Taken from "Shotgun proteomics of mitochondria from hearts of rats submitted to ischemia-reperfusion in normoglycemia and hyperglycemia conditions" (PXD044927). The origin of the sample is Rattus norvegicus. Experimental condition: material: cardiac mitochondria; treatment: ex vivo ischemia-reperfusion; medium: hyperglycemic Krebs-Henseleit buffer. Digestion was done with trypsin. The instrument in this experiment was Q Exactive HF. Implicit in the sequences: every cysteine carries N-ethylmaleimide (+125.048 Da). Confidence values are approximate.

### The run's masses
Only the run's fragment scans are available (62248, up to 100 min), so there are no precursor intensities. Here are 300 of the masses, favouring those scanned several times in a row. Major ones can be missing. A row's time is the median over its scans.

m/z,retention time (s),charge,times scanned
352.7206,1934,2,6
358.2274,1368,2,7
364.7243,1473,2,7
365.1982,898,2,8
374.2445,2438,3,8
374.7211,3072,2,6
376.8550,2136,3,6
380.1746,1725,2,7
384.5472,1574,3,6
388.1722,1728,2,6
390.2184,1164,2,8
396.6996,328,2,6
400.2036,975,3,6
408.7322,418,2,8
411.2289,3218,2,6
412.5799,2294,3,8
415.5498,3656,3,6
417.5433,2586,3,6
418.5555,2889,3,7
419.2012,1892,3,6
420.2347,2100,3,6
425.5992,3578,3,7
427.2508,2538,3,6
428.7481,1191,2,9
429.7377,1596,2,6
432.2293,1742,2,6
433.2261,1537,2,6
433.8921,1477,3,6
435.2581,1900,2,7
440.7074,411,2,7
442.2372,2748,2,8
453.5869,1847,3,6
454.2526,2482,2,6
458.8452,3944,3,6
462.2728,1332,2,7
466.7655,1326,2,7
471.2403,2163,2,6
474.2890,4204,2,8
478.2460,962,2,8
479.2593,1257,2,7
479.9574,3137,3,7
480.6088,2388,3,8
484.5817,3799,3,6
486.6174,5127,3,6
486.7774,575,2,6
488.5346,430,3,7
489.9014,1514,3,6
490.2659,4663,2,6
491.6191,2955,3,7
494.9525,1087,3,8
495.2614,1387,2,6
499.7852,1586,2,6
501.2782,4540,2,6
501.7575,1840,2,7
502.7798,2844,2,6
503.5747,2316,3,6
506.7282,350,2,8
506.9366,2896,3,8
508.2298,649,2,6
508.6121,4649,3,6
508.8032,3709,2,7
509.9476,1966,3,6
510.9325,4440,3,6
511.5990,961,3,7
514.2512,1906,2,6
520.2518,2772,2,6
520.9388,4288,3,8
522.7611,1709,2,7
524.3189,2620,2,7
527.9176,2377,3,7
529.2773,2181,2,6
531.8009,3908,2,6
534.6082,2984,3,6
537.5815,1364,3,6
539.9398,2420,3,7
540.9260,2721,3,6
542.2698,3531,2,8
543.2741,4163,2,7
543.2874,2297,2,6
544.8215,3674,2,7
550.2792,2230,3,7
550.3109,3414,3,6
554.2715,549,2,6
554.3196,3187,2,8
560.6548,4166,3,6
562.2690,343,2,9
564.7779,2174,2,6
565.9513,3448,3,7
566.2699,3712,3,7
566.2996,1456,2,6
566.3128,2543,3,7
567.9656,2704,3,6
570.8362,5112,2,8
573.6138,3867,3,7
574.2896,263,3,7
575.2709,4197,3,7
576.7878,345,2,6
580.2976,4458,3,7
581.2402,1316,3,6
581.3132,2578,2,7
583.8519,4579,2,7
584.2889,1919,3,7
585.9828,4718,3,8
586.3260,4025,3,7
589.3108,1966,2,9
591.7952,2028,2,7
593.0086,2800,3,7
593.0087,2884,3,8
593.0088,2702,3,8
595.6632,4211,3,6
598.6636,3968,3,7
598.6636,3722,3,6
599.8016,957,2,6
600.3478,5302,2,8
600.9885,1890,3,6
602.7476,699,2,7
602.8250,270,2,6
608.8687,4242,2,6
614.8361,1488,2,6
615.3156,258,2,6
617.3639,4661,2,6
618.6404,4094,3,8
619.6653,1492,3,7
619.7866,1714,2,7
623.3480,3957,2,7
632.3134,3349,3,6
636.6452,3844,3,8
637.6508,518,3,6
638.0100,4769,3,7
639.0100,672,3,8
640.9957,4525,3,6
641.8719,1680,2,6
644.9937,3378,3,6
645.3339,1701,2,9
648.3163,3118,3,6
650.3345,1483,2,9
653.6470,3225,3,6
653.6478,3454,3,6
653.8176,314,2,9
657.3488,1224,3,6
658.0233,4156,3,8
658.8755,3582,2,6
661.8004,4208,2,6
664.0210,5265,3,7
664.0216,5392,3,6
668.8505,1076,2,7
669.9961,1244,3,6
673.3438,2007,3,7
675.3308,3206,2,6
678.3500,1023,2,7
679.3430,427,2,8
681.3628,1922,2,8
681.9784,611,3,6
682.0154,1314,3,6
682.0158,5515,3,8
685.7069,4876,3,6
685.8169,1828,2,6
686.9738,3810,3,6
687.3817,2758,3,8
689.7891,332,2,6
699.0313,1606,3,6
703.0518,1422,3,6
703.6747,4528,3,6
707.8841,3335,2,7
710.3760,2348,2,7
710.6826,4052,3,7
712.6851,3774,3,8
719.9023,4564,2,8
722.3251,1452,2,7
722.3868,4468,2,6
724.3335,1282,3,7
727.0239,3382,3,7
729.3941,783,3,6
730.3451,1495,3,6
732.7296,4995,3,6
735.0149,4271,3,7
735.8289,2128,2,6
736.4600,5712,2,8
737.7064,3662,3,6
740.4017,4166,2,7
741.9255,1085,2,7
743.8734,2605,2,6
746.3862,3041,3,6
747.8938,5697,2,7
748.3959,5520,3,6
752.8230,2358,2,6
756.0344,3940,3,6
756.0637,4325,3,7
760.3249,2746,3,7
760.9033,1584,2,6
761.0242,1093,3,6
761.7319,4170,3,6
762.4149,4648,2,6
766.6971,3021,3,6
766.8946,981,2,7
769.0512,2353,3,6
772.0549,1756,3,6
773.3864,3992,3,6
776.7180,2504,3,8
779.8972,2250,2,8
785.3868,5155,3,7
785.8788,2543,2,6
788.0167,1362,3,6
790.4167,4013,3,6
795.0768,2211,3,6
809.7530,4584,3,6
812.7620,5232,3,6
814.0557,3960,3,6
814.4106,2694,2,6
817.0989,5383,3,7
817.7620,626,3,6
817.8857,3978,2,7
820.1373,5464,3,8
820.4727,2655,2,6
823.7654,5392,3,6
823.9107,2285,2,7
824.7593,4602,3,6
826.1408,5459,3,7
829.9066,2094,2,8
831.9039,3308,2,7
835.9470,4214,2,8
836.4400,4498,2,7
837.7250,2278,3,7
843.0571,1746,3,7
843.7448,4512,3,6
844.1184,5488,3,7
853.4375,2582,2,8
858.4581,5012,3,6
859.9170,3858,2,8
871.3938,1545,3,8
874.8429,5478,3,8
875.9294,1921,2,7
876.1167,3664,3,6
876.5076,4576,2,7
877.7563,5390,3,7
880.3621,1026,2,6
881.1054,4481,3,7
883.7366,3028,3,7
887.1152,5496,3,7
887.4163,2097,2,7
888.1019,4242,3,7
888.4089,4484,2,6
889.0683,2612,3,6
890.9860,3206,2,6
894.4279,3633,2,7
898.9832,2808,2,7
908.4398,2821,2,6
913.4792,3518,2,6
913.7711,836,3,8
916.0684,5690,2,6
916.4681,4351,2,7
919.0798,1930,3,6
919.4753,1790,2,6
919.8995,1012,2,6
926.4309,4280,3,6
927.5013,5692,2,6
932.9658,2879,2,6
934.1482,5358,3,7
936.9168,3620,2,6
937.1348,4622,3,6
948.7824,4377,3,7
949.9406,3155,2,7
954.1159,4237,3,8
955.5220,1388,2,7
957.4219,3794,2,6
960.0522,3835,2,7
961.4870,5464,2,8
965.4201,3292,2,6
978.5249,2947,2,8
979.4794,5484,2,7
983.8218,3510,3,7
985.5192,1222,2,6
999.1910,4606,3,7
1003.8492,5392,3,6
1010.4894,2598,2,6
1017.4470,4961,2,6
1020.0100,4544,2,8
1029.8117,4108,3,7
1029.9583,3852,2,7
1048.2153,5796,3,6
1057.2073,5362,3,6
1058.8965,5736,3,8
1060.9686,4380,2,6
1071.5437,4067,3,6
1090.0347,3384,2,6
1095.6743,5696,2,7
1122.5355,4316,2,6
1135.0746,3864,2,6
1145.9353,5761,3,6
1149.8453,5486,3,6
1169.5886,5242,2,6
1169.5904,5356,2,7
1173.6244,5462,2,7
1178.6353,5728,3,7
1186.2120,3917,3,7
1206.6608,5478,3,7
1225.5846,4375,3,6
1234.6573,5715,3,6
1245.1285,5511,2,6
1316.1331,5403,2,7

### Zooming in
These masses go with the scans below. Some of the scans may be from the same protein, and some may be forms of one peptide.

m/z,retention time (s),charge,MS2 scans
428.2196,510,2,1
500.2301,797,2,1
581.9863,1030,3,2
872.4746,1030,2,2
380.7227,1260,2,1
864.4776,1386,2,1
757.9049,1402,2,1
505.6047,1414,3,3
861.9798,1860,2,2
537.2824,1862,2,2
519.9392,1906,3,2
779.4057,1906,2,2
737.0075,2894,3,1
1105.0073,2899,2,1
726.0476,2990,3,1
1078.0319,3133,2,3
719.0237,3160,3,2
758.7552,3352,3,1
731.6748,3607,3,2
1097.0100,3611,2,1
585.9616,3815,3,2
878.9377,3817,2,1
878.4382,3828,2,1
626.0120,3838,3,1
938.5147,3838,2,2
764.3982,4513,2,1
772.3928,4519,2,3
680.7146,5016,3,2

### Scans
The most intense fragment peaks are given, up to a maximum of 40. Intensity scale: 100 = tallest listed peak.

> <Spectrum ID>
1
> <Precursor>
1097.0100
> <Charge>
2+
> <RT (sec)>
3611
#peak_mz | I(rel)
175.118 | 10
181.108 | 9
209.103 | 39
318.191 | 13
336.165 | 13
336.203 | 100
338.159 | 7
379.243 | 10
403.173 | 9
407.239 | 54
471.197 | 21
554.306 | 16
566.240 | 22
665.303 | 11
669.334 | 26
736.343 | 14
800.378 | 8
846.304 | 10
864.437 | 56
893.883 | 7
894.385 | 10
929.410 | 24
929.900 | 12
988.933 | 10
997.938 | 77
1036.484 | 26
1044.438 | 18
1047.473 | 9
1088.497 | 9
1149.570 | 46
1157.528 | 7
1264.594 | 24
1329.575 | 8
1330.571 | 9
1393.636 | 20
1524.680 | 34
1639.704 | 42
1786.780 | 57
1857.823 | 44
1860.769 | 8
Candidate peptides:
1) VVHAFDMEDLGDKAVYCR | 99%
Protein: CDGSH iron-sulfur domain-containing protein 1 (Cisd1, B0K020)
Fragment annotation: 175.118 (y1), 181.108 (internal-HA-CO), 209.103 (internal-HA), 318.191 (b3-H2O), 336.203 (b3), 379.243 (a4), 403.173 (y2), 407.239 (b4), 471.197 (internal-HAFD), 554.306 (b5), 566.240 (y3), 665.303 (y4), 669.334 (b6), 736.343 (y5), 800.378 (b7), 864.437 (y6), 893.883 (y14++), 894.385 (y14++ 13C), 929.410 (b8), 988.933 (y16-H2O++), 997.938 (y16++), 1036.484 (y8), 1044.438 (b9), 1047.473 (y17++), 1088.497 (p-NH3++), 1149.570 (y9), 1157.528 (b10), 1264.594 (y10), 1329.575 (b12), 1330.571 (b12 13C), 1393.636 (y11), 1524.680 (y12), 1639.704 (y13), 1786.780 (y14), 1857.823 (y15)

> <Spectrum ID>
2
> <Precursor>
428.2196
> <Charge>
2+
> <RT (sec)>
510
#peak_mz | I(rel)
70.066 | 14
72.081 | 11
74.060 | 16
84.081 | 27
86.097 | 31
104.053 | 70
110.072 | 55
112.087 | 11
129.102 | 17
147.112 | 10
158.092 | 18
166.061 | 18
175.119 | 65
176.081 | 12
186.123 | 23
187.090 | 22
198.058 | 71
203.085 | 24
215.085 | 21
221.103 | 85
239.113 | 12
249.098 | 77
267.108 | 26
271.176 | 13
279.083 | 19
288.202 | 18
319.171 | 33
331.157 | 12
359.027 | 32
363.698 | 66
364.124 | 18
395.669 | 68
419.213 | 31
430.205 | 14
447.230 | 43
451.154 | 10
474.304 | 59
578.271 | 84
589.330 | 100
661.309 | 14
Candidate peptides:
1) EHDSVLR | 99%
Protein: Aspartate aminotransferase, cytoplasmic (Got1, P13221)
Fragment annotation: 72.081 (V immonium), 86.097 (L/I immonium), 110.072 (H immonium), 112.087 (R-NH3 immonium), 158.092 (y1-NH3), 175.119 (y1), 239.113 (a2), 249.098 (b2-H2O), 267.108 (b2), 271.176 (y2-NH3), 288.202 (y2), 363.698 (y6++), 364.124 (b3-H2O), 419.213 (p-H2O++), 451.154 (b4-H2O), 474.304 (y4), 589.330 (y5)

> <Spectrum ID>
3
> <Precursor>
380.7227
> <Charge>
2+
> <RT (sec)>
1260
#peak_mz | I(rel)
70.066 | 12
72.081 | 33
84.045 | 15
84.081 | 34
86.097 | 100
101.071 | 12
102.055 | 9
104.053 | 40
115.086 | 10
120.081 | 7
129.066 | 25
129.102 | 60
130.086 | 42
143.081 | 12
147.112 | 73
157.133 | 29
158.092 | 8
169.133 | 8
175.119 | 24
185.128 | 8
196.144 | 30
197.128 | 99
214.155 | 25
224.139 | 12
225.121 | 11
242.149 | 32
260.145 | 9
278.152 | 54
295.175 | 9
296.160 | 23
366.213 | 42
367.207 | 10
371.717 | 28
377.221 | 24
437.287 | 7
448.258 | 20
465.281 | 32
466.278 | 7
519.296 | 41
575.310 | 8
Candidate peptides:
1) QIAAVMK | 99%
Protein: Aspartate aminotransferase, cytoplasmic (Got1, P13221)
Fragment annotation: 72.081 (V immonium), 84.045 (Q-NH3 immonium), 84.081 (K-NH3 immonium), 86.097 (L/I immonium), 101.071 (a1), 104.053 (M immonium), 115.086 (internal-AA-CO), 129.102 (y1-H2O), 130.086 (y1-NH3), 143.081 (internal-AA), 147.112 (y1), 157.133 (internal-IA-CO), 185.128 (internal-IA), 214.155 (a2), 224.139 (b2-H2O), 225.121 (b2-NH3), 242.149 (b2), 278.152 (y2), 295.175 (b3-H2O), 296.160 (b3-NH3), 366.213 (b4-H2O), 371.717 (p-H2O++), 377.221 (y3), 448.258 (y4), 465.281 (b5-H2O), 519.296 (y5)

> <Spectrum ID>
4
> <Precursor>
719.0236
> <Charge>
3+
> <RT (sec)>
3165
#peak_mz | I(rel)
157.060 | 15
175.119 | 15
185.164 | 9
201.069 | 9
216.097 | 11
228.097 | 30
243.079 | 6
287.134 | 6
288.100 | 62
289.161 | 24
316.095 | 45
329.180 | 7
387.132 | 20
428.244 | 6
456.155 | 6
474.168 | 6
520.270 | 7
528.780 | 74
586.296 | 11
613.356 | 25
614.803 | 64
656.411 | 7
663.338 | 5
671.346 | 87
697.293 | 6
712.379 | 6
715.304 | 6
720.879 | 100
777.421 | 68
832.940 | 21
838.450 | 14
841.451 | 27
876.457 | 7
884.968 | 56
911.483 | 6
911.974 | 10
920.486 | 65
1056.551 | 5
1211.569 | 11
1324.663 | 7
Candidate peptides:
1) SCASQLVLGDNSPALRENR | 99%
Protein: Aspartate aminotransferase, cytoplasmic (Got1, P13221)
Fragment annotation: 175.119 (y1), 216.097 (internal-SQ), 287.134 (internal-ASQ), 288.100 (a2), 289.161 (y2), 316.095 (b2), 329.180 (internal-SQL), 387.132 (b3), 428.244 (y7++), 456.155 (b4-H2O), 474.168 (b4), 520.270 (y9-NH3++), 528.780 (y9++), 586.296 (y10++), 614.803 (y11++), 671.346 (y12++), 697.293 (b6-H2O), 715.304 (b6), 720.879 (y13++), 777.421 (y14++), 832.940 (y15-NH3++), 838.450 (y7-NH3), 841.451 (y15++), 876.457 (y16-NH3++), 884.968 (y16++), 911.483 (y17-H2O++), 911.974 (y17-NH3++), 920.486 (y17++), 1056.551 (y9), 1211.569 (y11-NH3), 1324.663 (y12-NH3)

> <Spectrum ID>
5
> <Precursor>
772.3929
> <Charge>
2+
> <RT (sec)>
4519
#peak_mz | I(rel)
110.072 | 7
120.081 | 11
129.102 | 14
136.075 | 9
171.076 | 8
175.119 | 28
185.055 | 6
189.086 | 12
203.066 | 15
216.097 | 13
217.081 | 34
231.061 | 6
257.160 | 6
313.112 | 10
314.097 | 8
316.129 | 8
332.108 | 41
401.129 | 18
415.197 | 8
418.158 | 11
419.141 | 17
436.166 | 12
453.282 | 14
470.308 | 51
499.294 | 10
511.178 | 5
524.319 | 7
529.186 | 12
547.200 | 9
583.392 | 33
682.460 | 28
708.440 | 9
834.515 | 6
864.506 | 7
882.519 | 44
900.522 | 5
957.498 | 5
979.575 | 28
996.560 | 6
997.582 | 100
Candidate peptides:
1) TDDSQPW(+31.99)VLPVVR | 90%
Protein: Aspartate aminotransferase, cytoplasmic (Got1, P13221)
Fragment annotation: 175.119 (y1), 185.055 (internal-DS-H2O), 189.086 (a2), 203.066 (internal-DS), 216.097 (internal-SQ), 217.081 (b2), 231.061 (internal-DD), 257.160 (y2-NH3), 314.097 (b3-H2O), 316.129 (internal-PW(+31.99)), 332.108 (b3), 401.129 (b4-H2O), 415.197 (internal-PW(+31.99)V), 419.141 (b4), 453.282 (y4-NH3), 470.308 (y4), 499.294 (y8++), 529.186 (b5-H2O), 547.200 (b5), 583.392 (y5), 682.460 (y6), 900.522 (y7), 997.582 (y8)

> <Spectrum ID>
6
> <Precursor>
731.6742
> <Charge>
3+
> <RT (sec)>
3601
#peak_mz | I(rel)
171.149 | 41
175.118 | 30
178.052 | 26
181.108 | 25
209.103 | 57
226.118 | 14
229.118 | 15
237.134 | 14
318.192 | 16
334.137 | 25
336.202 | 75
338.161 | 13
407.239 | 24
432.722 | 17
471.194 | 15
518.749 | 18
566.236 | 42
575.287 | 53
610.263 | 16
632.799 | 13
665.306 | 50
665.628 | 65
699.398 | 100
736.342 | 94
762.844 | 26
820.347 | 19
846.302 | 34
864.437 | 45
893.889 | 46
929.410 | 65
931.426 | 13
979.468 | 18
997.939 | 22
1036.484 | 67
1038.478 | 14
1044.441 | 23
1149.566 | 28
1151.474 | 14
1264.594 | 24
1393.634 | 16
The same neutral mass as scan 1, at another charge and at about the same time. Shared peaks include scan 1's y5, y6, y8, y9, y10, y11, y14++ and y16++.
Candidate peptides:
1) VVHAFDMEDLGDKAVYCR | 99%
Protein: CDGSH iron-sulfur domain-containing protein 1 (Cisd1, B0K020)
Fragment annotation: 171.149 (a2), 175.118 (y1), 181.108 (internal-HA-CO), 209.103 (internal-HA), 229.118 (internal-DL), 237.134 (internal-VH), 318.192 (b3-H2O), 334.137 (internal-AFD), 336.202 (b3), 407.239 (b4), 432.722 (y6++), 471.194 (internal-HAFD), 518.749 (y8++), 566.236 (y3), 575.287 (y9++), 632.799 (y10++), 665.306 (y4), 665.628 (y16+++), 736.342 (y5), 762.844 (y12++), 820.347 (y13++), 864.437 (y6), 893.889 (y14++), 929.410 (b8), 979.468 (y7), 997.939 (y16++), 1036.484 (y8), 1044.441 (b9), 1149.566 (y9), 1264.594 (y10), 1393.634 (y11)

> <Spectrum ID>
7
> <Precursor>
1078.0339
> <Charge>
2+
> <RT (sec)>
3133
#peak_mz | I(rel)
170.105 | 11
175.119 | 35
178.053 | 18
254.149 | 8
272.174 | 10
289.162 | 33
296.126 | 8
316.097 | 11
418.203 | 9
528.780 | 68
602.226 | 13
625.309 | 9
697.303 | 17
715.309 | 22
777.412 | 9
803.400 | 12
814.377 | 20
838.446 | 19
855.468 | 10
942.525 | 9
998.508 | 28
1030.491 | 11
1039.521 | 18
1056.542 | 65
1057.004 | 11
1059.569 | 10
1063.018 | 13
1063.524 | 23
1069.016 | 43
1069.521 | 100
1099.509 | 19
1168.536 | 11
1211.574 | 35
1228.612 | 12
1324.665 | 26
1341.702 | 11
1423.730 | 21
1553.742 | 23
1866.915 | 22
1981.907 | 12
Same neutral mass as scan 4, at another charge. The peaks in common include scan 4's b2, b6, y1, y2, y9, y9++ and y14++.
Candidate peptides:
1) SCASQLVLGDNSPALRENR | 99%
Protein: Aspartate aminotransferase, cytoplasmic (Got1, P13221)
Fragment annotation: 175.119 (y1), 289.162 (y2), 316.097 (b2), 418.203 (y3), 528.780 (y9++), 602.226 (b5), 697.303 (b6-H2O), 715.309 (b6), 777.412 (y14++), 814.377 (b7), 838.446 (y7-NH3), 855.468 (y7), 942.525 (y8), 1039.521 (y9-NH3), 1056.542 (y9), 1069.016 (p-H2O++), 1069.521 (p-NH3++), 1099.509 (b10), 1211.574 (y11-NH3), 1228.612 (y11), 1324.665 (y12-NH3), 1341.702 (y12), 1423.730 (y13-NH3), 1866.915 (b17)

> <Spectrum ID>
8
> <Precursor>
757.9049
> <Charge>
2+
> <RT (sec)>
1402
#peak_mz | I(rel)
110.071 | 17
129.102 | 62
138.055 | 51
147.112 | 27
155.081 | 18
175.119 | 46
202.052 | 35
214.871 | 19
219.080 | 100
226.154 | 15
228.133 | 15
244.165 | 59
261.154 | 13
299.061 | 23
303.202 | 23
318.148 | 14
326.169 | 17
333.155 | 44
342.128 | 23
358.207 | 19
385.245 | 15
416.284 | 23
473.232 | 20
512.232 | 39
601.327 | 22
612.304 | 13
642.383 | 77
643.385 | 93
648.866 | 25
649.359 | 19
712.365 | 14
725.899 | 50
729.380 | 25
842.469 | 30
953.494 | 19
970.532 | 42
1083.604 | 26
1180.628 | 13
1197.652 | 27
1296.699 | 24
Candidate peptides:
1) AM(+15.99)VNLQIQKDNPK | 99%
Protein: CDGSH iron-sulfur domain-containing protein 1 (Cisd1, B0K020)
Fragment annotation: 129.102 (y1-H2O), 147.112 (y1), 155.081 (b2-CH4SO), 219.080 (b2), 226.154 (y2-H2O), 244.165 (y2), 318.148 (b3), 358.207 (y3), 473.232 (y4), 601.327 (y5), 648.866 (y11++), 712.365 (y6-NH3), 725.899 (p-CH4SO++), 729.380 (y6), 842.469 (y7), 953.494 (y8-NH3), 970.532 (y8), 1083.604 (y9), 1180.628 (y10-NH3), 1197.652 (y10), 1296.699 (y11)

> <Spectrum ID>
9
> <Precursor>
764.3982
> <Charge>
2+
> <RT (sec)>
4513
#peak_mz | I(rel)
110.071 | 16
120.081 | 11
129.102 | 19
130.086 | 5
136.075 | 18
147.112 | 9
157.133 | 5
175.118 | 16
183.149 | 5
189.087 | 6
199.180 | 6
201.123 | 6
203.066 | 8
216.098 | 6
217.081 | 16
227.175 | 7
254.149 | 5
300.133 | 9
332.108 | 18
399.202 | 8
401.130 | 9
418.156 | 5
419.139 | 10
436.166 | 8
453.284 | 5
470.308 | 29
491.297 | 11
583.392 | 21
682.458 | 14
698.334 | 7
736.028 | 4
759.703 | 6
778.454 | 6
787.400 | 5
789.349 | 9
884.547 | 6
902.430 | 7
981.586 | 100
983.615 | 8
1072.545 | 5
Compared with scan 5, this peptide measures about 15.99 Da lighter. Shared peaks include scan 5's b2, b3, b4, y1, y4, y5 and y6. Moved by the same mass, divided by the ion's charge: scan 5's y8 to 981.586, y8++ to 491.297.
Candidate peptides:
1) TDDSQPW(+15.99)VLPVVR | 75%
Protein: Aspartate aminotransferase, cytoplasmic (Got1, P13221), if the peptide is right
Fragment annotation: 175.118 (y1), 189.087 (a2), 203.066 (internal-DS), 216.098 (internal-SQ), 217.081 (b2), 300.133 (internal-PW(+15.99)), 332.108 (b3), 399.202 (internal-PW(+15.99)V), 401.130 (b4-H2O), 419.139 (b4), 453.284 (y4-NH3), 470.308 (y4), 491.297 (y8++), 583.392 (y5), 682.458 (y6), 981.586 (y8)

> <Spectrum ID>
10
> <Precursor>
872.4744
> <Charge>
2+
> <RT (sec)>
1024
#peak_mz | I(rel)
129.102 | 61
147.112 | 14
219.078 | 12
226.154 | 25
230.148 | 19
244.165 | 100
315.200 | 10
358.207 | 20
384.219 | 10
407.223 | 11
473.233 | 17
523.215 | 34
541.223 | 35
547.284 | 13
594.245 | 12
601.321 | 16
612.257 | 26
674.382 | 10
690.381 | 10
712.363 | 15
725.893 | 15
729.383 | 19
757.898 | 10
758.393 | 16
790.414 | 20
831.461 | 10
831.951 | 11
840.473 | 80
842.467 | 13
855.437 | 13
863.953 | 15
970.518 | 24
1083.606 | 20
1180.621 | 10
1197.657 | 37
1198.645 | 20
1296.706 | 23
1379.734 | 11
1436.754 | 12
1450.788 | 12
Relative to scan 8, the neutral mass is about 229.14 Da heavier. Shared peaks include that scan's y4, y5, y6, y7, y8, y9, y10 and y11. Moved by the same mass: that scan's b3 to 547.284 (b5 here).
Candidate peptides:
1) TKAM(+15.99)VNLQIQKDNPK | 99%
Protein: CDGSH iron-sulfur domain-containing protein 1 (Cisd1, B0K020)
Fragment annotation: 129.102 (y1-H2O), 147.112 (y1), 219.078 (internal-AM(+15.99)), 226.154 (y2-H2O), 230.148 (b2), 244.165 (y2), 358.207 (y3), 384.219 (b4-CH4SO), 473.233 (y4), 547.284 (b5), 601.321 (y5), 712.363 (y6-NH3), 725.893 (y13-CH4SO++), 729.383 (y6), 757.898 (y13++), 758.393 (y13++ 13C), 790.414 (b14-H2O++), 840.473 (p-CH4SO++), 842.467 (y7), 863.953 (p-NH3++), 970.518 (y8), 1083.606 (y9), 1180.621 (y10-NH3), 1197.657 (y10), 1296.706 (y11), 1450.788 (y13-CH4SO)

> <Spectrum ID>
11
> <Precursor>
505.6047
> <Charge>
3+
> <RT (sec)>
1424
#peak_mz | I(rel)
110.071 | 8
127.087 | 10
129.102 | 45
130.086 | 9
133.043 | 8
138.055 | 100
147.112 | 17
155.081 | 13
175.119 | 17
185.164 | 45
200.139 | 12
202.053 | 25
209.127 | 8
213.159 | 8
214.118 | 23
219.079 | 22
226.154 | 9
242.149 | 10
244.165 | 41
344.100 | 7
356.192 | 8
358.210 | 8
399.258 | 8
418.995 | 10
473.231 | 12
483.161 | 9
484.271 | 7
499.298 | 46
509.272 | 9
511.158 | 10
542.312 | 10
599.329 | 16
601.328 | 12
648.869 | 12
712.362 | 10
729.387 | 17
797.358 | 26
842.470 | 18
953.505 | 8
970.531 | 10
Same neutral mass as scan 8, at another charge and at about the same time. Shared peaks include that scan's y2, y3, y4, y5, y6, y7, y8 and y11++.
Candidate peptides:
1) AM(+15.99)VNLQIQKDNPK | 99%
Protein: CDGSH iron-sulfur domain-containing protein 1 (Cisd1, B0K020)
Fragment annotation: 129.102 (y1-H2O), 130.086 (y1-NH3), 147.112 (y1), 155.081 (b2-CH4SO), 219.079 (b2), 226.154 (y2-H2O), 244.165 (y2), 356.192 (y6-H2O++), 358.210 (y3), 473.231 (y4), 484.271 (p-CH4SO+++), 542.312 (y9++), 599.329 (y10++), 601.328 (y5), 648.869 (y11++), 712.362 (y6-NH3), 729.387 (y6), 842.470 (y7), 953.505 (y8-NH3), 970.531 (y8)

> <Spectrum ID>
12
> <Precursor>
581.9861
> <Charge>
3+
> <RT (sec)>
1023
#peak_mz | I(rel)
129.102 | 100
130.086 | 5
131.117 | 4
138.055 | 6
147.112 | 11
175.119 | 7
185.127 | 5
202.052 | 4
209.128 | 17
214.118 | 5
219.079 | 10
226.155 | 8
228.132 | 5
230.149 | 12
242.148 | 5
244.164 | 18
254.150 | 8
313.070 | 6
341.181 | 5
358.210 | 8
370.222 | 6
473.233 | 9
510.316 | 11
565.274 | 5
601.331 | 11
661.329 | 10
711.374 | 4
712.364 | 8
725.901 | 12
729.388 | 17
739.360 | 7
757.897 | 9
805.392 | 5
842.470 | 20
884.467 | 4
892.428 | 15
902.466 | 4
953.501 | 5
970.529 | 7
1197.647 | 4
Same neutral mass as scan 10, at another charge and at about the same time. Recurring here: scan 10's y3, y4, y5, y6, y7, y8, y10 and y13++.
Candidate peptides:
1) TKAM(+15.99)VNLQIQKDNPK | 99%
Protein: CDGSH iron-sulfur domain-containing protein 1 (Cisd1, B0K020)
Fragment annotation: 129.102 (y1-H2O), 130.086 (y1-NH3), 147.112 (y1), 214.118 (internal-VN), 219.079 (internal-AM(+15.99)), 226.155 (y2-H2O), 228.132 (internal-NL), 230.149 (b2), 242.148 (internal-LQ), 244.164 (y2), 341.181 (y3-NH3), 358.210 (y3), 473.233 (y4), 601.331 (y5), 661.329 (b6), 711.374 (y6-H2O), 712.364 (y6-NH3), 725.901 (y13-CH4SO++), 729.388 (y6), 757.897 (y13++), 842.470 (y7), 884.467 (b8-H2O), 902.466 (b8), 953.501 (y8-NH3), 970.529 (y8), 1197.647 (y10)

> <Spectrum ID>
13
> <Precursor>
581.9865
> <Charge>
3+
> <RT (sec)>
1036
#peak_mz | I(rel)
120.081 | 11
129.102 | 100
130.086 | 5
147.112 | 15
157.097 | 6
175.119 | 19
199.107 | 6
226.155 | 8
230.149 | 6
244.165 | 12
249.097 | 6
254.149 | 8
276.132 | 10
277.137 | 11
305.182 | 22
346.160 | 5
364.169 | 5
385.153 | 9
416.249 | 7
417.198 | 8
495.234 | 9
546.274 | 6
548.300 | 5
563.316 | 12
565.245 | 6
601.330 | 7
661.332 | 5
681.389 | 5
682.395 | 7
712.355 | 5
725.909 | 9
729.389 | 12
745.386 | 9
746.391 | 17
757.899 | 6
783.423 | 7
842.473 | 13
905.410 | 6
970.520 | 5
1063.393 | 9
The same precursor as scan 12 and at about the same time. Shared peaks include that scan's b6, y1, y2, y5, y6, y7, y8 and y13++.
Candidate peptides:
1) TKAM(+15.99)VNLQIQKDNPK | 99%
Protein: CDGSH iron-sulfur domain-containing protein 1 (Cisd1, B0K020)
Fragment annotation: 129.102 (y1-H2O), 130.086 (y1-NH3), 147.112 (y1), 226.155 (y2-H2O), 230.149 (b2), 244.165 (y2), 548.300 (y14+++), 601.330 (y5), 661.332 (b6), 712.355 (y6-NH3), 729.389 (y6), 757.899 (y13++), 842.473 (y7), 970.520 (y8)

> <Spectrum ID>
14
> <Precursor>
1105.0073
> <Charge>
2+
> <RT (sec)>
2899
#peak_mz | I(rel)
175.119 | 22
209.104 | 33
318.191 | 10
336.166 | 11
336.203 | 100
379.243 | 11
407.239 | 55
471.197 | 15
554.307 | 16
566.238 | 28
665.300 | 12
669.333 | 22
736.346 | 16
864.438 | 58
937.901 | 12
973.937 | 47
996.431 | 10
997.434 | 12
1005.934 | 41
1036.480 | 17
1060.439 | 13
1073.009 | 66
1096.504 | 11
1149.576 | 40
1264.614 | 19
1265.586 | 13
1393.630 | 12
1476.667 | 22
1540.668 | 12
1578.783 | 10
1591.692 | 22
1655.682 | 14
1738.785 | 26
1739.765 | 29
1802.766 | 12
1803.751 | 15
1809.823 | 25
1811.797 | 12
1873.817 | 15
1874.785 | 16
Relative to scan 1, the neutral mass is about 15.99 Da heavier. The peaks in common include that scan's y1, y3, y4, y5, y6, y8, y9 and y11. Moved by the same mass: scan 1's b9 to 1060.439, y12 to 1540.668, y13 to 1655.682, y14 to 1802.766, y15 to 1873.817.
Candidate peptides:
1) VVHAFDM(+15.99)EDLGDKAVYCR | 99%
Protein: CDGSH iron-sulfur domain-containing protein 1 (Cisd1, B0K020)
Fragment annotation: 175.119 (y1), 209.104 (internal-HA), 318.191 (b3-H2O), 336.203 (b3), 379.243 (a4), 407.239 (b4), 471.197 (internal-HAFD), 554.307 (b5), 566.238 (y3), 665.300 (y4), 669.333 (b6), 736.346 (y5), 864.438 (y6), 973.937 (y16-CH4SO++), 997.434 (y16-NH3++), 1005.934 (y16++), 1036.480 (y8), 1060.439 (b9), 1073.009 (p-CH4SO++), 1096.504 (p-NH3++), 1149.576 (y9), 1393.630 (y11), 1476.667 (y12-CH4SO), 1540.668 (y12), 1591.692 (y13-CH4SO), 1655.682 (y13), 1802.766 (y14), 1873.817 (y15)

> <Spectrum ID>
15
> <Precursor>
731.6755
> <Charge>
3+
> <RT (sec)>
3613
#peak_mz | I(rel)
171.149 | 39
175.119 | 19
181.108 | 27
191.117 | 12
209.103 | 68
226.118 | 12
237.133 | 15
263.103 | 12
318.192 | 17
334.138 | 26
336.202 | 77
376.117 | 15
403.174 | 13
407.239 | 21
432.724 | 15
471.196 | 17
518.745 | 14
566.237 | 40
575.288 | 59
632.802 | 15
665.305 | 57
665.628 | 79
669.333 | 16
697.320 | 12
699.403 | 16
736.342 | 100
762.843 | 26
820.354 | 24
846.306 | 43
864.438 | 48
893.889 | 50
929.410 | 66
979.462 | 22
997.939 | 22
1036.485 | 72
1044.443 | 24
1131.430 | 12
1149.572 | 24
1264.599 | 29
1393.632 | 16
Same neutral mass as scan 1, in a different charge state and at about the same time. Recurring here: that scan's y5, y6, y8, y9, y10, y11, y14++ and y16++.
Candidate peptides:
1) VVHAFDMEDLGDKAVYCR | 99%
Protein: CDGSH iron-sulfur domain-containing protein 1 (Cisd1, B0K020)
Fragment annotation: 171.149 (a2), 175.119 (y1), 181.108 (internal-HA-CO), 209.103 (internal-HA), 237.133 (internal-VH), 263.103 (internal-FD), 318.192 (b3-H2O), 334.138 (internal-AFD), 336.202 (b3), 376.117 (internal-DME), 403.174 (y2), 407.239 (b4), 432.724 (y6++), 471.196 (internal-HAFD), 518.745 (y8++), 566.237 (y3), 575.288 (y9++), 632.802 (y10++), 665.305 (y4), 665.628 (y16+++), 669.333 (b6), 697.320 (y11++), 736.342 (y5), 762.843 (y12++), 820.354 (y13++), 864.438 (y6), 893.889 (y14++), 929.410 (b8), 979.462 (y7), 997.939 (y16++), 1036.485 (y8), 1044.443 (b9), 1149.572 (y9), 1264.599 (y10), 1393.632 (y11)

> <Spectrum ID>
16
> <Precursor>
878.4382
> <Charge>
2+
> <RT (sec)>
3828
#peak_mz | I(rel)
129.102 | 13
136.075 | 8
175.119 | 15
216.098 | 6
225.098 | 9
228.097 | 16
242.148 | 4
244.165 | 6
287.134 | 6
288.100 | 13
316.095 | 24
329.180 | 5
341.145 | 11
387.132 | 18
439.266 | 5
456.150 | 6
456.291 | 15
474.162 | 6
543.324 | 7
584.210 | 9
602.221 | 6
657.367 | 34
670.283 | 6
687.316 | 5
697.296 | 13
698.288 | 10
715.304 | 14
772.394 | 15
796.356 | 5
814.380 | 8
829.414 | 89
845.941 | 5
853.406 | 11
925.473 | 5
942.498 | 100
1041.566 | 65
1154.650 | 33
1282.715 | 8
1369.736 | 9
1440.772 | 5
Relative to scan 4, the neutral mass is about 399.19 Da lighter. Shared peaks include scan 4's b2, b3, b4, b6 and y1. Shifted by that mass: scan 4's y9 to 657.367 (y6 here).
Candidate peptides:
1) SCASQLVLGDNSPALR | 99%
Protein: Aspartate aminotransferase, cytoplasmic (Got1, P13221)
Fragment annotation: 175.119 (y1), 216.098 (internal-SQ), 242.148 (internal-QL), 287.134 (internal-ASQ), 288.100 (a2), 316.095 (b2), 329.180 (internal-SQL), 387.132 (b3), 439.266 (y4-NH3), 456.150 (b4-H2O), 456.291 (y4), 474.162 (b4), 543.324 (y5), 584.210 (b5-H2O), 602.221 (b5), 657.367 (y6), 697.296 (b6-H2O), 715.304 (b6), 772.394 (y7), 796.356 (b7-H2O), 814.380 (b7), 829.414 (y8), 925.473 (y9-NH3), 942.498 (y9), 1041.566 (y10), 1154.650 (y11), 1282.715 (y12), 1369.736 (y13), 1440.772 (y14)

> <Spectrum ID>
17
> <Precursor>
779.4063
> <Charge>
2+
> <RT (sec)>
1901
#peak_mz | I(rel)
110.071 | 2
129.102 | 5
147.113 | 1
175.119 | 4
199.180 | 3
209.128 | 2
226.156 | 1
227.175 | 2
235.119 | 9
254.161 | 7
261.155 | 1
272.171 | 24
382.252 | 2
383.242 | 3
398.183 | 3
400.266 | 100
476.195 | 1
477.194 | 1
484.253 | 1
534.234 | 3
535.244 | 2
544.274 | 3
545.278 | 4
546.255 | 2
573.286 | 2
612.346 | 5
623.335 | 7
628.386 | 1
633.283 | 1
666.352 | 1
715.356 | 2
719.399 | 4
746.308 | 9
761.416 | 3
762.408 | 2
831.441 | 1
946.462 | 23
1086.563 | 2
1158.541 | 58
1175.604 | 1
Candidate peptides:
1) LIADFRDDPDPRK | 98%
Protein: Aspartate aminotransferase, cytoplasmic (Got1, P13221)
Fragment annotation: 129.102 (y1-H2O), 147.113 (y1), 199.180 (a2), 227.175 (b2), 254.161 (internal-PR), 383.242 (y3-NH3), 400.266 (y3), 534.234 (internal-DFRD), 573.286 (y9++), 612.346 (y5), 831.441 (b7), 946.462 (b8), 1158.541 (b10)

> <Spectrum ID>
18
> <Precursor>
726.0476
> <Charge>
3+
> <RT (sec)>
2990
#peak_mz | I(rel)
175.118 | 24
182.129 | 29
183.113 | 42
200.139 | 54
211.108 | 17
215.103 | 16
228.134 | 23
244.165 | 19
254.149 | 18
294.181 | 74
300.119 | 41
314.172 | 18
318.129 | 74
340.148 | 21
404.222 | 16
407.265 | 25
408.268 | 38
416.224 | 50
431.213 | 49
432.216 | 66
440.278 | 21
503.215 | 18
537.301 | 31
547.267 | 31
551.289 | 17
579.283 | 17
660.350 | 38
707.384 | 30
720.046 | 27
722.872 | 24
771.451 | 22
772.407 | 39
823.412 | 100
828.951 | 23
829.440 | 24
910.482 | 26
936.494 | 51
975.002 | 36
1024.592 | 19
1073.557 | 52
Candidate peptides:
1) QVEYLVNEKHIYLMPSGR | 99%
Protein: Aspartate aminotransferase, cytoplasmic (Got1, P13221)
Fragment annotation: 175.118 (y1), 200.139 (a2), 211.108 (b2-NH3), 228.134 (b2), 340.148 (b3-NH3), 416.224 (y4), 503.215 (b4-NH3), 547.267 (y5), 660.350 (y6), 720.046 (p-H2O+++), 722.872 (y12++), 772.407 (y13++), 823.412 (y7), 828.951 (y14++), 910.482 (y15++), 936.494 (y8), 975.002 (y16++), 1073.557 (y9)

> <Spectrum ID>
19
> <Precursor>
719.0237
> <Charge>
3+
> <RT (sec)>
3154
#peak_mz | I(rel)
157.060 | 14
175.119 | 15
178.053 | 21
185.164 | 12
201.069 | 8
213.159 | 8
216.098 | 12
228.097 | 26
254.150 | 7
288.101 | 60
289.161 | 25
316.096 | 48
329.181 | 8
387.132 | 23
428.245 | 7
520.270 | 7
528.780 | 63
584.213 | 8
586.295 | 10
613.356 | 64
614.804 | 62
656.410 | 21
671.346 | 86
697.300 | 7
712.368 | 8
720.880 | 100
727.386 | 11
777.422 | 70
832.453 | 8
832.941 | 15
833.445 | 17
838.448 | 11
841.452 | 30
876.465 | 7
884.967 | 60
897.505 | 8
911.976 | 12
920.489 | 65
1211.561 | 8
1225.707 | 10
Same precursor as scan 4 and at about the same time. Shared peaks include that scan's y10++, y11++, y12++, y13++, y14++, y15++, y16++ and y17++.
Candidate peptides:
1) SCASQLVLGDNSPALRENR | 99%
Protein: Aspartate aminotransferase, cytoplasmic (Got1, P13221)
Fragment annotation: 175.119 (y1), 185.164 (internal-LV-CO), 213.159 (internal-LV), 216.098 (internal-SQ), 288.101 (a2), 289.161 (y2), 316.096 (b2), 329.181 (internal-SQL), 387.132 (b3), 428.245 (y7++), 520.270 (y9-NH3++), 528.780 (y9++), 584.213 (b5-H2O), 586.295 (y10++), 614.804 (y11++), 671.346 (y12++), 697.300 (b6-H2O), 712.368 (y13-NH3++), 720.880 (y13++), 777.422 (y14++), 832.453 (y15-H2O++), 832.941 (y15-NH3++), 833.445 (y15-NH3++ 13C), 838.448 (y7-NH3), 841.452 (y15++), 884.967 (y16++), 911.976 (y17-NH3++), 920.489 (y17++)

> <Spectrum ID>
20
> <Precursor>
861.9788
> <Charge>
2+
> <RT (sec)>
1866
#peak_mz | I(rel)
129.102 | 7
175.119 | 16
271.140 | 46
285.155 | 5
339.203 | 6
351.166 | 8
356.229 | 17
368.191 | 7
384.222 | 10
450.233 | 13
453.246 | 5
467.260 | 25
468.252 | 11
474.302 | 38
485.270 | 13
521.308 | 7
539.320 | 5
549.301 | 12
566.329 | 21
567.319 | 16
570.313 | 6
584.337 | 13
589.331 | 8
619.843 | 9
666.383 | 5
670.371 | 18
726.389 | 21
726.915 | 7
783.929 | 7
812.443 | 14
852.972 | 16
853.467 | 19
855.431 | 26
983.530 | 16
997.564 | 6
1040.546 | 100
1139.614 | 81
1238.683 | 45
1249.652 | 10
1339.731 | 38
Relative to scan 2, this peptide measures about 867.52 Da heavier. Shared peaks include scan 2's y1, y4 and y5.
Candidate peptides:
1) VGNLTVVGKEHDSVLR | 99%
Protein: Aspartate aminotransferase, cytoplasmic (Got1, P13221)
Fragment annotation: 129.102 (a2), 175.119 (y1), 271.140 (b3), 285.155 (internal-GNL), 356.229 (a4), 384.222 (b4), 467.260 (b5-H2O), 474.302 (y4), 485.270 (b5), 566.329 (b6-H2O), 570.313 (y10++), 584.337 (b6), 589.331 (y5), 619.843 (y11++), 666.383 (b7-NH3), 670.371 (y12++), 726.389 (y6), 726.915 (y13++), 783.929 (y14++), 812.443 (y15++), 852.972 (p-H2O++), 853.467 (p-NH3++), 855.431 (y7), 983.530 (y8), 997.564 (b10), 1040.546 (y9), 1139.614 (y10), 1238.683 (y11), 1249.652 (b12), 1339.731 (y12)

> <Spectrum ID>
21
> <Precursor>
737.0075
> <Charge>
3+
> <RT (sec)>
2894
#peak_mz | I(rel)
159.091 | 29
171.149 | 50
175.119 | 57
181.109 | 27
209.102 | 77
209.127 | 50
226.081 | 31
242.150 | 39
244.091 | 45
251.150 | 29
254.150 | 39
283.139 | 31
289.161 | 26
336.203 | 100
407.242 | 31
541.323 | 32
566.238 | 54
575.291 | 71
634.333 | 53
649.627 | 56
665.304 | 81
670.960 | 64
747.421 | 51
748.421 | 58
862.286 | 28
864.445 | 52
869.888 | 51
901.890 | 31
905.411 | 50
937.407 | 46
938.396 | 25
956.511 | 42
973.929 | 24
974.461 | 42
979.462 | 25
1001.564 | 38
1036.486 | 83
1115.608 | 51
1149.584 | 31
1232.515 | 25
The same neutral mass as scan 14, in a different charge state and at about the same time. Recurring here: scan 14's b3, b4, y1, y3, y4, y6, y8 and y9.
Candidate peptides:
1) VVHAFDM(+15.99)EDLGDKAVYCR | 99%
Protein: CDGSH iron-sulfur domain-containing protein 1 (Cisd1, B0K020)
Fragment annotation: 171.149 (a2), 175.119 (y1), 336.203 (b3), 407.242 (b4), 566.238 (y3), 575.291 (y9++), 665.304 (y4), 670.960 (y16+++), 864.445 (y6), 869.888 (y14-CH4SO++), 901.890 (y14++), 905.411 (y15-CH4SO++), 937.407 (y15++), 979.462 (y7), 1036.486 (y8), 1149.584 (y9)

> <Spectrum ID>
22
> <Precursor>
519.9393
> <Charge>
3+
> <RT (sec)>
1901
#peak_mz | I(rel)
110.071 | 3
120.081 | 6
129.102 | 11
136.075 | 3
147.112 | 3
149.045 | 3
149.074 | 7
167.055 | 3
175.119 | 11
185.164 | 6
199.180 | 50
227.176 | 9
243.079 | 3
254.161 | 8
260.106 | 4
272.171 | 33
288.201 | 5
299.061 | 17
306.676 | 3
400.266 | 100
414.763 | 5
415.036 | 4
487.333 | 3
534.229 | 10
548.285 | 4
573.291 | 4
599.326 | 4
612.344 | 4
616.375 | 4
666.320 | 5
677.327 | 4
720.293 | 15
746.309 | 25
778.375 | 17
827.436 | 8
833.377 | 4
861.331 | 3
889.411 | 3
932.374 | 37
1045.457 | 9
The same neutral mass as scan 17, in a different charge state and at about the same time. Recurring here: that scan's b2, y1, y3, y5 and y9++.
Candidate peptides:
1) LIADFRDDPDPRK | 90%
Protein: Aspartate aminotransferase, cytoplasmic (Got1, P13221)
Fragment annotation: 120.081 (F immonium), 129.102 (y1-H2O), 147.112 (y1), 199.180 (a2), 227.176 (b2), 306.676 (y5++), 400.266 (y3), 534.229 (internal-DFRD), 573.291 (y9++), 612.344 (y5), 666.320 (y11++)

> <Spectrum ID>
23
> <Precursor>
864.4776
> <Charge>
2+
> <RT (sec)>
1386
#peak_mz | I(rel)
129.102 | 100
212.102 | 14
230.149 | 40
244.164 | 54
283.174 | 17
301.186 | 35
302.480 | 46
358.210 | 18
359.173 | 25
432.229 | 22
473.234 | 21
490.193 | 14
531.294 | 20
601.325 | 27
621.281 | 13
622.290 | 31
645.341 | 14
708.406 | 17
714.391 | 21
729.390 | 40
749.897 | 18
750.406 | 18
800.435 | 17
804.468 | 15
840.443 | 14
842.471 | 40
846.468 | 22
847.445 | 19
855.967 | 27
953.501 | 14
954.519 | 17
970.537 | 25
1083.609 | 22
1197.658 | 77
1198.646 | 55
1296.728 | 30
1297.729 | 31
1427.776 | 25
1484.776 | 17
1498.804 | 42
Relative to scan 10, the neutral mass is about 15.99 Da lighter. Recurring here: that scan's y4, y5, y6, y7, y8, y9, y10 and y11. Moved by the same mass, divided by the ion's charge: that scan's b5 to 531.294, y13++ to 749.897.
Candidate peptides:
1) TKAMVNLQIQKDNPK | 99%
Protein: CDGSH iron-sulfur domain-containing protein 1 (Cisd1, B0K020)
Fragment annotation: 129.102 (y1-H2O), 212.102 (internal-NP), 230.149 (b2), 244.164 (y2), 283.174 (b3-H2O), 301.186 (b3), 358.210 (y3), 432.229 (b4), 473.234 (y4), 531.294 (b5), 601.325 (y5), 645.341 (b6), 714.391 (y12++), 729.390 (y6), 749.897 (y13++), 750.406 (y13++ 13C), 842.471 (y7), 855.967 (p-NH3++), 953.501 (y8-NH3), 970.537 (y8), 1083.609 (y9), 1197.658 (y10), 1296.728 (y11), 1297.729 (y11 13C), 1427.776 (y12), 1484.776 (b13), 1498.804 (y13)

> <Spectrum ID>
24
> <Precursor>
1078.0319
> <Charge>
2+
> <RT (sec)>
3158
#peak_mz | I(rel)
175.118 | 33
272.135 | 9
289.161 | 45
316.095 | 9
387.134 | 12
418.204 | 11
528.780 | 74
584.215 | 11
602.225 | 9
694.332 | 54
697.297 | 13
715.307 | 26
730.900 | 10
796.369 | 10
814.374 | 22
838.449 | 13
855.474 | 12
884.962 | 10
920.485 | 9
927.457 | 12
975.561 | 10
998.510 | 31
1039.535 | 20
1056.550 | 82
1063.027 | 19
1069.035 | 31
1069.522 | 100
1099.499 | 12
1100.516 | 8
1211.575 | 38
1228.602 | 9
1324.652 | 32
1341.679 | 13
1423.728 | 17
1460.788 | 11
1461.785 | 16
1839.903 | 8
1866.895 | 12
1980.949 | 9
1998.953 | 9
Same neutral mass as scan 19, in a different charge state and at about the same time. The peaks in common include that scan's b2, b3, y1, y2, y9++, y16++ and y17++.
Candidate peptides:
1) SCASQLVLGDNSPALRENR | 99%
Protein: Aspartate aminotransferase, cytoplasmic (Got1, P13221)
Fragment annotation: 175.118 (y1), 272.135 (y2-NH3), 289.161 (y2), 316.095 (b2), 387.134 (b3), 418.204 (y3), 528.780 (y9++), 584.215 (b5-H2O), 602.225 (b5), 697.297 (b6-H2O), 715.307 (b6), 796.369 (b7-H2O), 814.374 (b7), 838.449 (y7-NH3), 855.474 (y7), 884.962 (y16++), 920.485 (y17++), 927.457 (b8), 1039.535 (y9-NH3), 1056.550 (y9), 1069.035 (p-H2O++), 1069.522 (p-NH3++), 1099.499 (b10), 1211.575 (y11-NH3), 1228.602 (y11), 1324.652 (y12-NH3), 1341.679 (y12), 1423.728 (y13-NH3), 1866.895 (b17), 1980.949 (b18)

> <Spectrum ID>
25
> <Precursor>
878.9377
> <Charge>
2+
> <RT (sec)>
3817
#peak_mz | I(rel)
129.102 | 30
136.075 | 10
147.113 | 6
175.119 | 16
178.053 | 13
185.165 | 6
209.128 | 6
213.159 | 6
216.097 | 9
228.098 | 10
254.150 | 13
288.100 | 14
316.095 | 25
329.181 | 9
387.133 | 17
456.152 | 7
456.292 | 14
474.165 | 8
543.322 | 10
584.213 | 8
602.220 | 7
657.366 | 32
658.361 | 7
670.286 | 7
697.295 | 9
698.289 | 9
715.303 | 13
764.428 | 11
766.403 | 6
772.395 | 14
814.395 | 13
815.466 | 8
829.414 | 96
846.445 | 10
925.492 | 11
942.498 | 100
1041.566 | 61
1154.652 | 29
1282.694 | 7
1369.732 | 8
Candidate peptides:
1) SCASQLVLGDNSPALR selected as M+1 | 99%
Protein: Aspartate aminotransferase, cytoplasmic (Got1, P13221)
Fragment annotation: 175.119 (y1), 185.165 (internal-LV-CO), 213.159 (internal-LV), 216.097 (internal-SQ), 288.100 (a2), 316.095 (b2), 329.181 (internal-SQL), 387.133 (b3), 456.152 (b4-H2O), 456.292 (y4), 474.165 (b4), 543.322 (y5), 584.213 (b5-H2O), 602.220 (b5), 657.366 (y6), 697.295 (b6-H2O), 715.303 (b6), 772.395 (y7), 829.414 (y8), 942.498 (y9), 1041.566 (y10), 1154.652 (y11), 1369.732 (y13)

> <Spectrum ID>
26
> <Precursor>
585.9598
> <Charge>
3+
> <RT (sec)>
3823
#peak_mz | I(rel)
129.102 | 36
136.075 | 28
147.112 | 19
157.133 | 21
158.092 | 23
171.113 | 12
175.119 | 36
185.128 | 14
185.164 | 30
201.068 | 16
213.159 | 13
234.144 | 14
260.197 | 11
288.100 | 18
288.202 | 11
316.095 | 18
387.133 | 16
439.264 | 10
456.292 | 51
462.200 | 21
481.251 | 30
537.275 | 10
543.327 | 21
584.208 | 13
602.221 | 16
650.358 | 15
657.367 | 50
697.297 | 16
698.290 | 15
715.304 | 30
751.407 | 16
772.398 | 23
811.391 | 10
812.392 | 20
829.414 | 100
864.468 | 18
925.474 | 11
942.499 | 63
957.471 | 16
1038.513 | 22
The same neutral mass as scan 16, at another charge and at about the same time. Shared peaks include scan 16's b6, y1, y4, y5, y6, y7, y8 and y9.
Candidate peptides:
1) SCASQLVLGDNSPALR | 99%
Protein: Aspartate aminotransferase, cytoplasmic (Got1, P13221)
Fragment annotation: 157.133 (internal-AL-CO), 158.092 (y1-NH3), 171.113 (internal-LG), 175.119 (y1), 185.128 (internal-AL), 185.164 (internal-LV-CO), 213.159 (internal-LV), 288.100 (a2), 288.202 (y2), 316.095 (b2), 387.133 (b3), 439.264 (y4-NH3), 456.292 (y4), 543.327 (y5), 584.208 (b5-H2O), 602.221 (b5), 657.367 (y6), 697.297 (b6-H2O), 715.304 (b6), 772.398 (y7), 812.392 (y8-NH3), 829.414 (y8), 925.474 (y9-NH3), 942.499 (y9)

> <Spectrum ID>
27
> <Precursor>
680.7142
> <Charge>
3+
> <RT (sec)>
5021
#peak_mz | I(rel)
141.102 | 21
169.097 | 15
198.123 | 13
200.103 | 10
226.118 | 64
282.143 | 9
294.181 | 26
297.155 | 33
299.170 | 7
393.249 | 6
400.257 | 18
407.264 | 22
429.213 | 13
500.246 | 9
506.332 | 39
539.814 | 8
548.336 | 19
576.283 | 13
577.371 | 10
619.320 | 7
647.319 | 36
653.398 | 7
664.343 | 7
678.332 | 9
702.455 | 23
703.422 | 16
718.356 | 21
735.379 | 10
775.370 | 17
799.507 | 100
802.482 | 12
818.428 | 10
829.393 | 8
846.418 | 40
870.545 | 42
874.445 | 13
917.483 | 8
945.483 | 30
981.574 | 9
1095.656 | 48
Candidate peptides:
1) APPSFFAQVPQAPPVLVFK | 99%
Protein: Aspartate aminotransferase, cytoplasmic (Got1, P13221)
Fragment annotation: 141.102 (a2), 169.097 (b2), 198.123 (internal-PQ-CO), 200.103 (internal-AQ), 226.118 (internal-PQ), 282.143 (internal-PPS), 294.181 (y2), 297.155 (internal-PQA), 299.170 (internal-AQV), 393.249 (y3), 400.257 (y7++), 407.264 (internal-PPVL), 429.213 (internal-PPSF), 500.246 (b5), 506.332 (y4), 539.814 (y10-NH3++), 548.336 (y10++), 576.283 (internal-PPSFF), 619.320 (a6), 647.319 (b6), 653.398 (internal-PPVLVF), 702.455 (y6), 718.356 (b7), 799.507 (y7), 829.393 (b8-NH3), 846.418 (b8), 870.545 (y8), 917.483 (a9), 945.483 (b9), 981.574 (y9-NH3), 1095.656 (y10)

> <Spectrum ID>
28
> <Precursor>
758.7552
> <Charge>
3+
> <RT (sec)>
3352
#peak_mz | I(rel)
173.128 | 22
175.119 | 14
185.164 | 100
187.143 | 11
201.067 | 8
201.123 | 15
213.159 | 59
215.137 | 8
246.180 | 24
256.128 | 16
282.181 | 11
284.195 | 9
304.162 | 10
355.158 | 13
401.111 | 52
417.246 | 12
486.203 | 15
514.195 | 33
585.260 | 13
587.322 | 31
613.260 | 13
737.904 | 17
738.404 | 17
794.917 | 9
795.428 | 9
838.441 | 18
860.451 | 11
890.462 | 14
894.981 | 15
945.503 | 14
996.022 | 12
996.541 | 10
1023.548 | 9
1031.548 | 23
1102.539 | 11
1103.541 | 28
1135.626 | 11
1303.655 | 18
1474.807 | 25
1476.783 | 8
Candidate peptides:
1) IVATTLSNPELFKEWKGNVK | 99%
Protein: Aspartate aminotransferase, cytoplasmic (Got1, P13221)
Fragment annotation: 173.128 (internal-LS-CO), 185.164 (a2), 187.143 (internal-TL-CO), 201.123 (internal-LS), 213.159 (b2), 215.137 (internal-TL), 246.180 (y2), 284.195 (b3), 417.246 (y4), 737.904 (y12++), 738.404 (y12++ 13C), 794.917 (y13++), 838.441 (y14++), 860.451 (y7), 894.981 (y15++), 945.503 (y16++), 996.022 (y17++), 1031.548 (y18++), 1135.626 (y9), 1474.807 (y12)

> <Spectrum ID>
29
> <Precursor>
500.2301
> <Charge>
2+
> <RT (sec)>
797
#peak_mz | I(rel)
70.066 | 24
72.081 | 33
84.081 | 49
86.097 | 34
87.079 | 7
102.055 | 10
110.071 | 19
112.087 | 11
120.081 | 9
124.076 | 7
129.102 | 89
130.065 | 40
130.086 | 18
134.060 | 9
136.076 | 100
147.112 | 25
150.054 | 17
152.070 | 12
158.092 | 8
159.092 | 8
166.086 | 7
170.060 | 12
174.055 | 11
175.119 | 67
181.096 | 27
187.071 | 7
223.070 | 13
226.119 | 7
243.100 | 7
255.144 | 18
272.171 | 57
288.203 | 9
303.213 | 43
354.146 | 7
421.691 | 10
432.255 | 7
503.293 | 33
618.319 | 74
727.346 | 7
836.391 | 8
Candidate peptides:
1) YW(+31.99)DAEKR | 90%
Protein: Aspartate aminotransferase, cytoplasmic (Got1, P13221)
Fragment annotation: 84.081 (K-NH3 immonium), 102.055 (E immonium), 112.087 (R-NH3 immonium), 136.076 (Y immonium), 158.092 (y1-NH3), 159.092 (W immonium), 175.119 (y1), 303.213 (y2), 354.146 (a2), 432.255 (y3), 503.293 (y4), 618.319 (y5), 836.391 (y6)

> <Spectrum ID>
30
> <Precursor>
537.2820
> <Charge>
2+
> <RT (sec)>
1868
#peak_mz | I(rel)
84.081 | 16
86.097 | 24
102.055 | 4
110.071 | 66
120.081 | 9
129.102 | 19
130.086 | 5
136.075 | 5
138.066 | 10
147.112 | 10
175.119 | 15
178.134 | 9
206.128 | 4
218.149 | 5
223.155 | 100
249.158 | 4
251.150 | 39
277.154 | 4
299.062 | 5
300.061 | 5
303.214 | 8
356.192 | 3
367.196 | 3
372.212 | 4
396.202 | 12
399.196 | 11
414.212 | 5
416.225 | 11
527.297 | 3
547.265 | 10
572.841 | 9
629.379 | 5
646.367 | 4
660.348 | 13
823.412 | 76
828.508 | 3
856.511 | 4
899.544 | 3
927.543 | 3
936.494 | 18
Compared with scan 18, the neutral mass is about 1102.57 Da lighter. Recurring here: that scan's y1, y4, y5, y6, y7 and y8.
Candidate peptides:
1) HIYLMPSGR | 99%
Protein: Aspartate aminotransferase, cytoplasmic (Got1, P13221)
Fragment annotation: 86.097 (L/I immonium), 110.071 (H immonium), 136.075 (Y immonium), 175.119 (y1), 223.155 (a2), 249.158 (internal-IY-CO), 251.150 (b2), 277.154 (internal-IY), 396.202 (b3-H2O), 399.196 (y4-NH3), 414.212 (b3), 416.225 (y4), 527.297 (b4), 547.265 (y5), 660.348 (y6), 823.412 (y7), 936.494 (y8)

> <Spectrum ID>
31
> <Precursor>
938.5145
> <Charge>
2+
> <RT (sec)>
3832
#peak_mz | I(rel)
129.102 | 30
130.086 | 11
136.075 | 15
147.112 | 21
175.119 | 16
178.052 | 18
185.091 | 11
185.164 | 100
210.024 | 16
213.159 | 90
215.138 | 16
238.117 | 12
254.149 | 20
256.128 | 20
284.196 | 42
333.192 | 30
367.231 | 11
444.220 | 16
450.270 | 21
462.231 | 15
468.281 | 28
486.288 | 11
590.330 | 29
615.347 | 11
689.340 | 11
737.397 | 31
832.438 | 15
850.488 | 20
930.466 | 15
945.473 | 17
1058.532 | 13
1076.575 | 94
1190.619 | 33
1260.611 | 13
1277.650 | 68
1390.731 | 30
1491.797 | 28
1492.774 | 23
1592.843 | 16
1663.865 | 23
Relative to scan 28, the neutral mass is about 398.23 Da lighter. Shared peaks include that scan's b2 and b3. Shifted by that mass, divided by the ion's charge: that scan's y7 to 462.231 (y3 here), y9 to 737.397 (y5 here), y12 to 1076.575 (y8 here), y18++ to 832.438 (y14++ here).
Candidate peptides:
1) IVATTLSNPELFKEWK | 99%
Protein: Aspartate aminotransferase, cytoplasmic (Got1, P13221)
Fragment annotation: 129.102 (y1-H2O), 130.086 (y1-NH3), 147.112 (y1), 185.164 (a2), 213.159 (b2), 215.138 (internal-TL), 284.196 (b3), 333.192 (y2), 367.231 (b4-H2O), 444.220 (y3-H2O), 462.231 (y3), 468.281 (b5-H2O), 486.288 (b5), 590.330 (y4), 615.347 (internal-PELFK), 737.397 (y5), 832.438 (y14++), 850.488 (y6), 1076.575 (y8), 1190.619 (y9), 1260.611 (y10-NH3), 1277.650 (y10), 1390.731 (y11), 1491.797 (y12), 1592.843 (y13), 1663.865 (y14)

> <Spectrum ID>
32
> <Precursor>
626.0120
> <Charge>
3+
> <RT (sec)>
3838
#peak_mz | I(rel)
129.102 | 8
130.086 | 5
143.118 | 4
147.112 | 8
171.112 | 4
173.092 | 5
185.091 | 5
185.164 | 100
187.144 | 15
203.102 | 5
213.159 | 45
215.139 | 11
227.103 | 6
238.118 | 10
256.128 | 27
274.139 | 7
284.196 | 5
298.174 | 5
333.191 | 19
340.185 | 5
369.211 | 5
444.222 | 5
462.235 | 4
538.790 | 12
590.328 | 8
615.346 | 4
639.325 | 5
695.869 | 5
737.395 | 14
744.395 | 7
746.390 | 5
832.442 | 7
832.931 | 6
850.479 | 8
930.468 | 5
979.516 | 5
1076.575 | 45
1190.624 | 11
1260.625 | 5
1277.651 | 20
The same neutral mass as scan 31, in a different charge state and at about the same time. Shared peaks include that scan's y3, y4, y5, y6, y8, y9, y10 and y14++.
Candidate peptides:
1) IVATTLSNPELFKEWK | 99%
Protein: Aspartate aminotransferase, cytoplasmic (Got1, P13221)
Fragment annotation: 129.102 (y1-H2O), 130.086 (y1-NH3), 143.118 (internal-VA-CO), 147.112 (y1), 171.112 (internal-VA), 173.092 (internal-AT), 185.091 (internal-TT-H2O), 185.164 (a2), 187.144 (internal-TL-CO), 203.102 (internal-TT), 213.159 (b2), 215.139 (internal-TL), 227.103 (internal-PE), 256.128 (internal-ATT-H2O), 274.139 (internal-ATT), 284.196 (b3), 333.191 (y2), 340.185 (internal-PEL), 444.222 (y3-H2O), 462.235 (y3), 538.790 (y8++), 590.328 (y4), 615.346 (internal-PELFK), 639.325 (y10++), 695.869 (y11++), 737.395 (y5), 744.395 (internal-PELFKE), 746.390 (y12++), 832.442 (y14++), 850.479 (y6), 979.516 (y7), 1076.575 (y8), 1190.624 (y9), 1260.625 (y10-NH3), 1277.651 (y10)

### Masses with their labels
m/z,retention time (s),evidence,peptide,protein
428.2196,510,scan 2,EHDSVLR,Got1
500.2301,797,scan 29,YW(+31.99)DAEKR,Got1
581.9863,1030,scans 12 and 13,TKAM(+15.99)VNLQIQKDNPK,Cisd1
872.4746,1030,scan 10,TKAM(+15.99)VNLQIQKDNPK,Cisd1
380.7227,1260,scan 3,QIAAVMK,Got1
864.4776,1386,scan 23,TKAMVNLQIQKDNPK,Cisd1
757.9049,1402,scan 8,AM(+15.99)VNLQIQKDNPK,Cisd1
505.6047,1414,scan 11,AM(+15.99)VNLQIQKDNPK,Cisd1
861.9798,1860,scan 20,VGNLTVVGKEHDSVLR,Got1
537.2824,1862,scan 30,HIYLMPSGR,Got1
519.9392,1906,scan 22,LIADFRDDPDPRK,Got1
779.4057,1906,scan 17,LIADFRDDPDPRK,Got1
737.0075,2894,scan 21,VVHAFDM(+15.99)EDLGDKAVYCR,Cisd1
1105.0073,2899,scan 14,VVHAFDM(+15.99)EDLGDKAVYCR,Cisd1
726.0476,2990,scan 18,QVEYLVNEKHIYLMPSGR,Got1
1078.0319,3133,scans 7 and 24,SCASQLVLGDNSPALRENR,Got1
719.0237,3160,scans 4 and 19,SCASQLVLGDNSPALRENR,Got1
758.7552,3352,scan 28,IVATTLSNPELFKEWKGNVK,Got1
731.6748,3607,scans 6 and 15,VVHAFDMEDLGDKAVYCR,Cisd1
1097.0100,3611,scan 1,VVHAFDMEDLGDKAVYCR,Cisd1
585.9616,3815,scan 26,SCASQLVLGDNSPALR,Got1
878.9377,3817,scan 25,SCASQLVLGDNSPALR selected as M+1,Got1
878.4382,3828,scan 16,SCASQLVLGDNSPALR,Got1
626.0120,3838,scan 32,IVATTLSNPELFKEWK,Got1
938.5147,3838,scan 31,IVATTLSNPELFKEWK,Got1
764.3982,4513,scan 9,TDDSQPW(+15.99)VLPVVR (uncertain),"Got1, if the peptide is right"
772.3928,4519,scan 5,TDDSQPW(+31.99)VLPVVR,Got1
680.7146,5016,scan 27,APPSFFAQVPQAPPVLVFK,Got1

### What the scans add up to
- Scans 1, 6, 8, 10, 11, 12, 13, 14, 15, 21 and 23: 3 peptides of CDGSH iron-sulfur domain-containing protein 1 (Cisd1, B0K020). These scans cover residues 41-73 of its 108 residues.
- Scans 2, 3, 4, 5, 7, 16, 17, 18, 19, 20, 22, 24, 25, 26, 27, 28, 29, 30, 31 and 32: 13 peptides of Aspartate aminotransferase, cytoplasmic (Got1, P13221). These scans cover residues 2-33, 43-55, 82-100, 161-167, 208-214, 268-283, 306-325 and 370-387 of its 413 residues. Scan 9 may belong here too.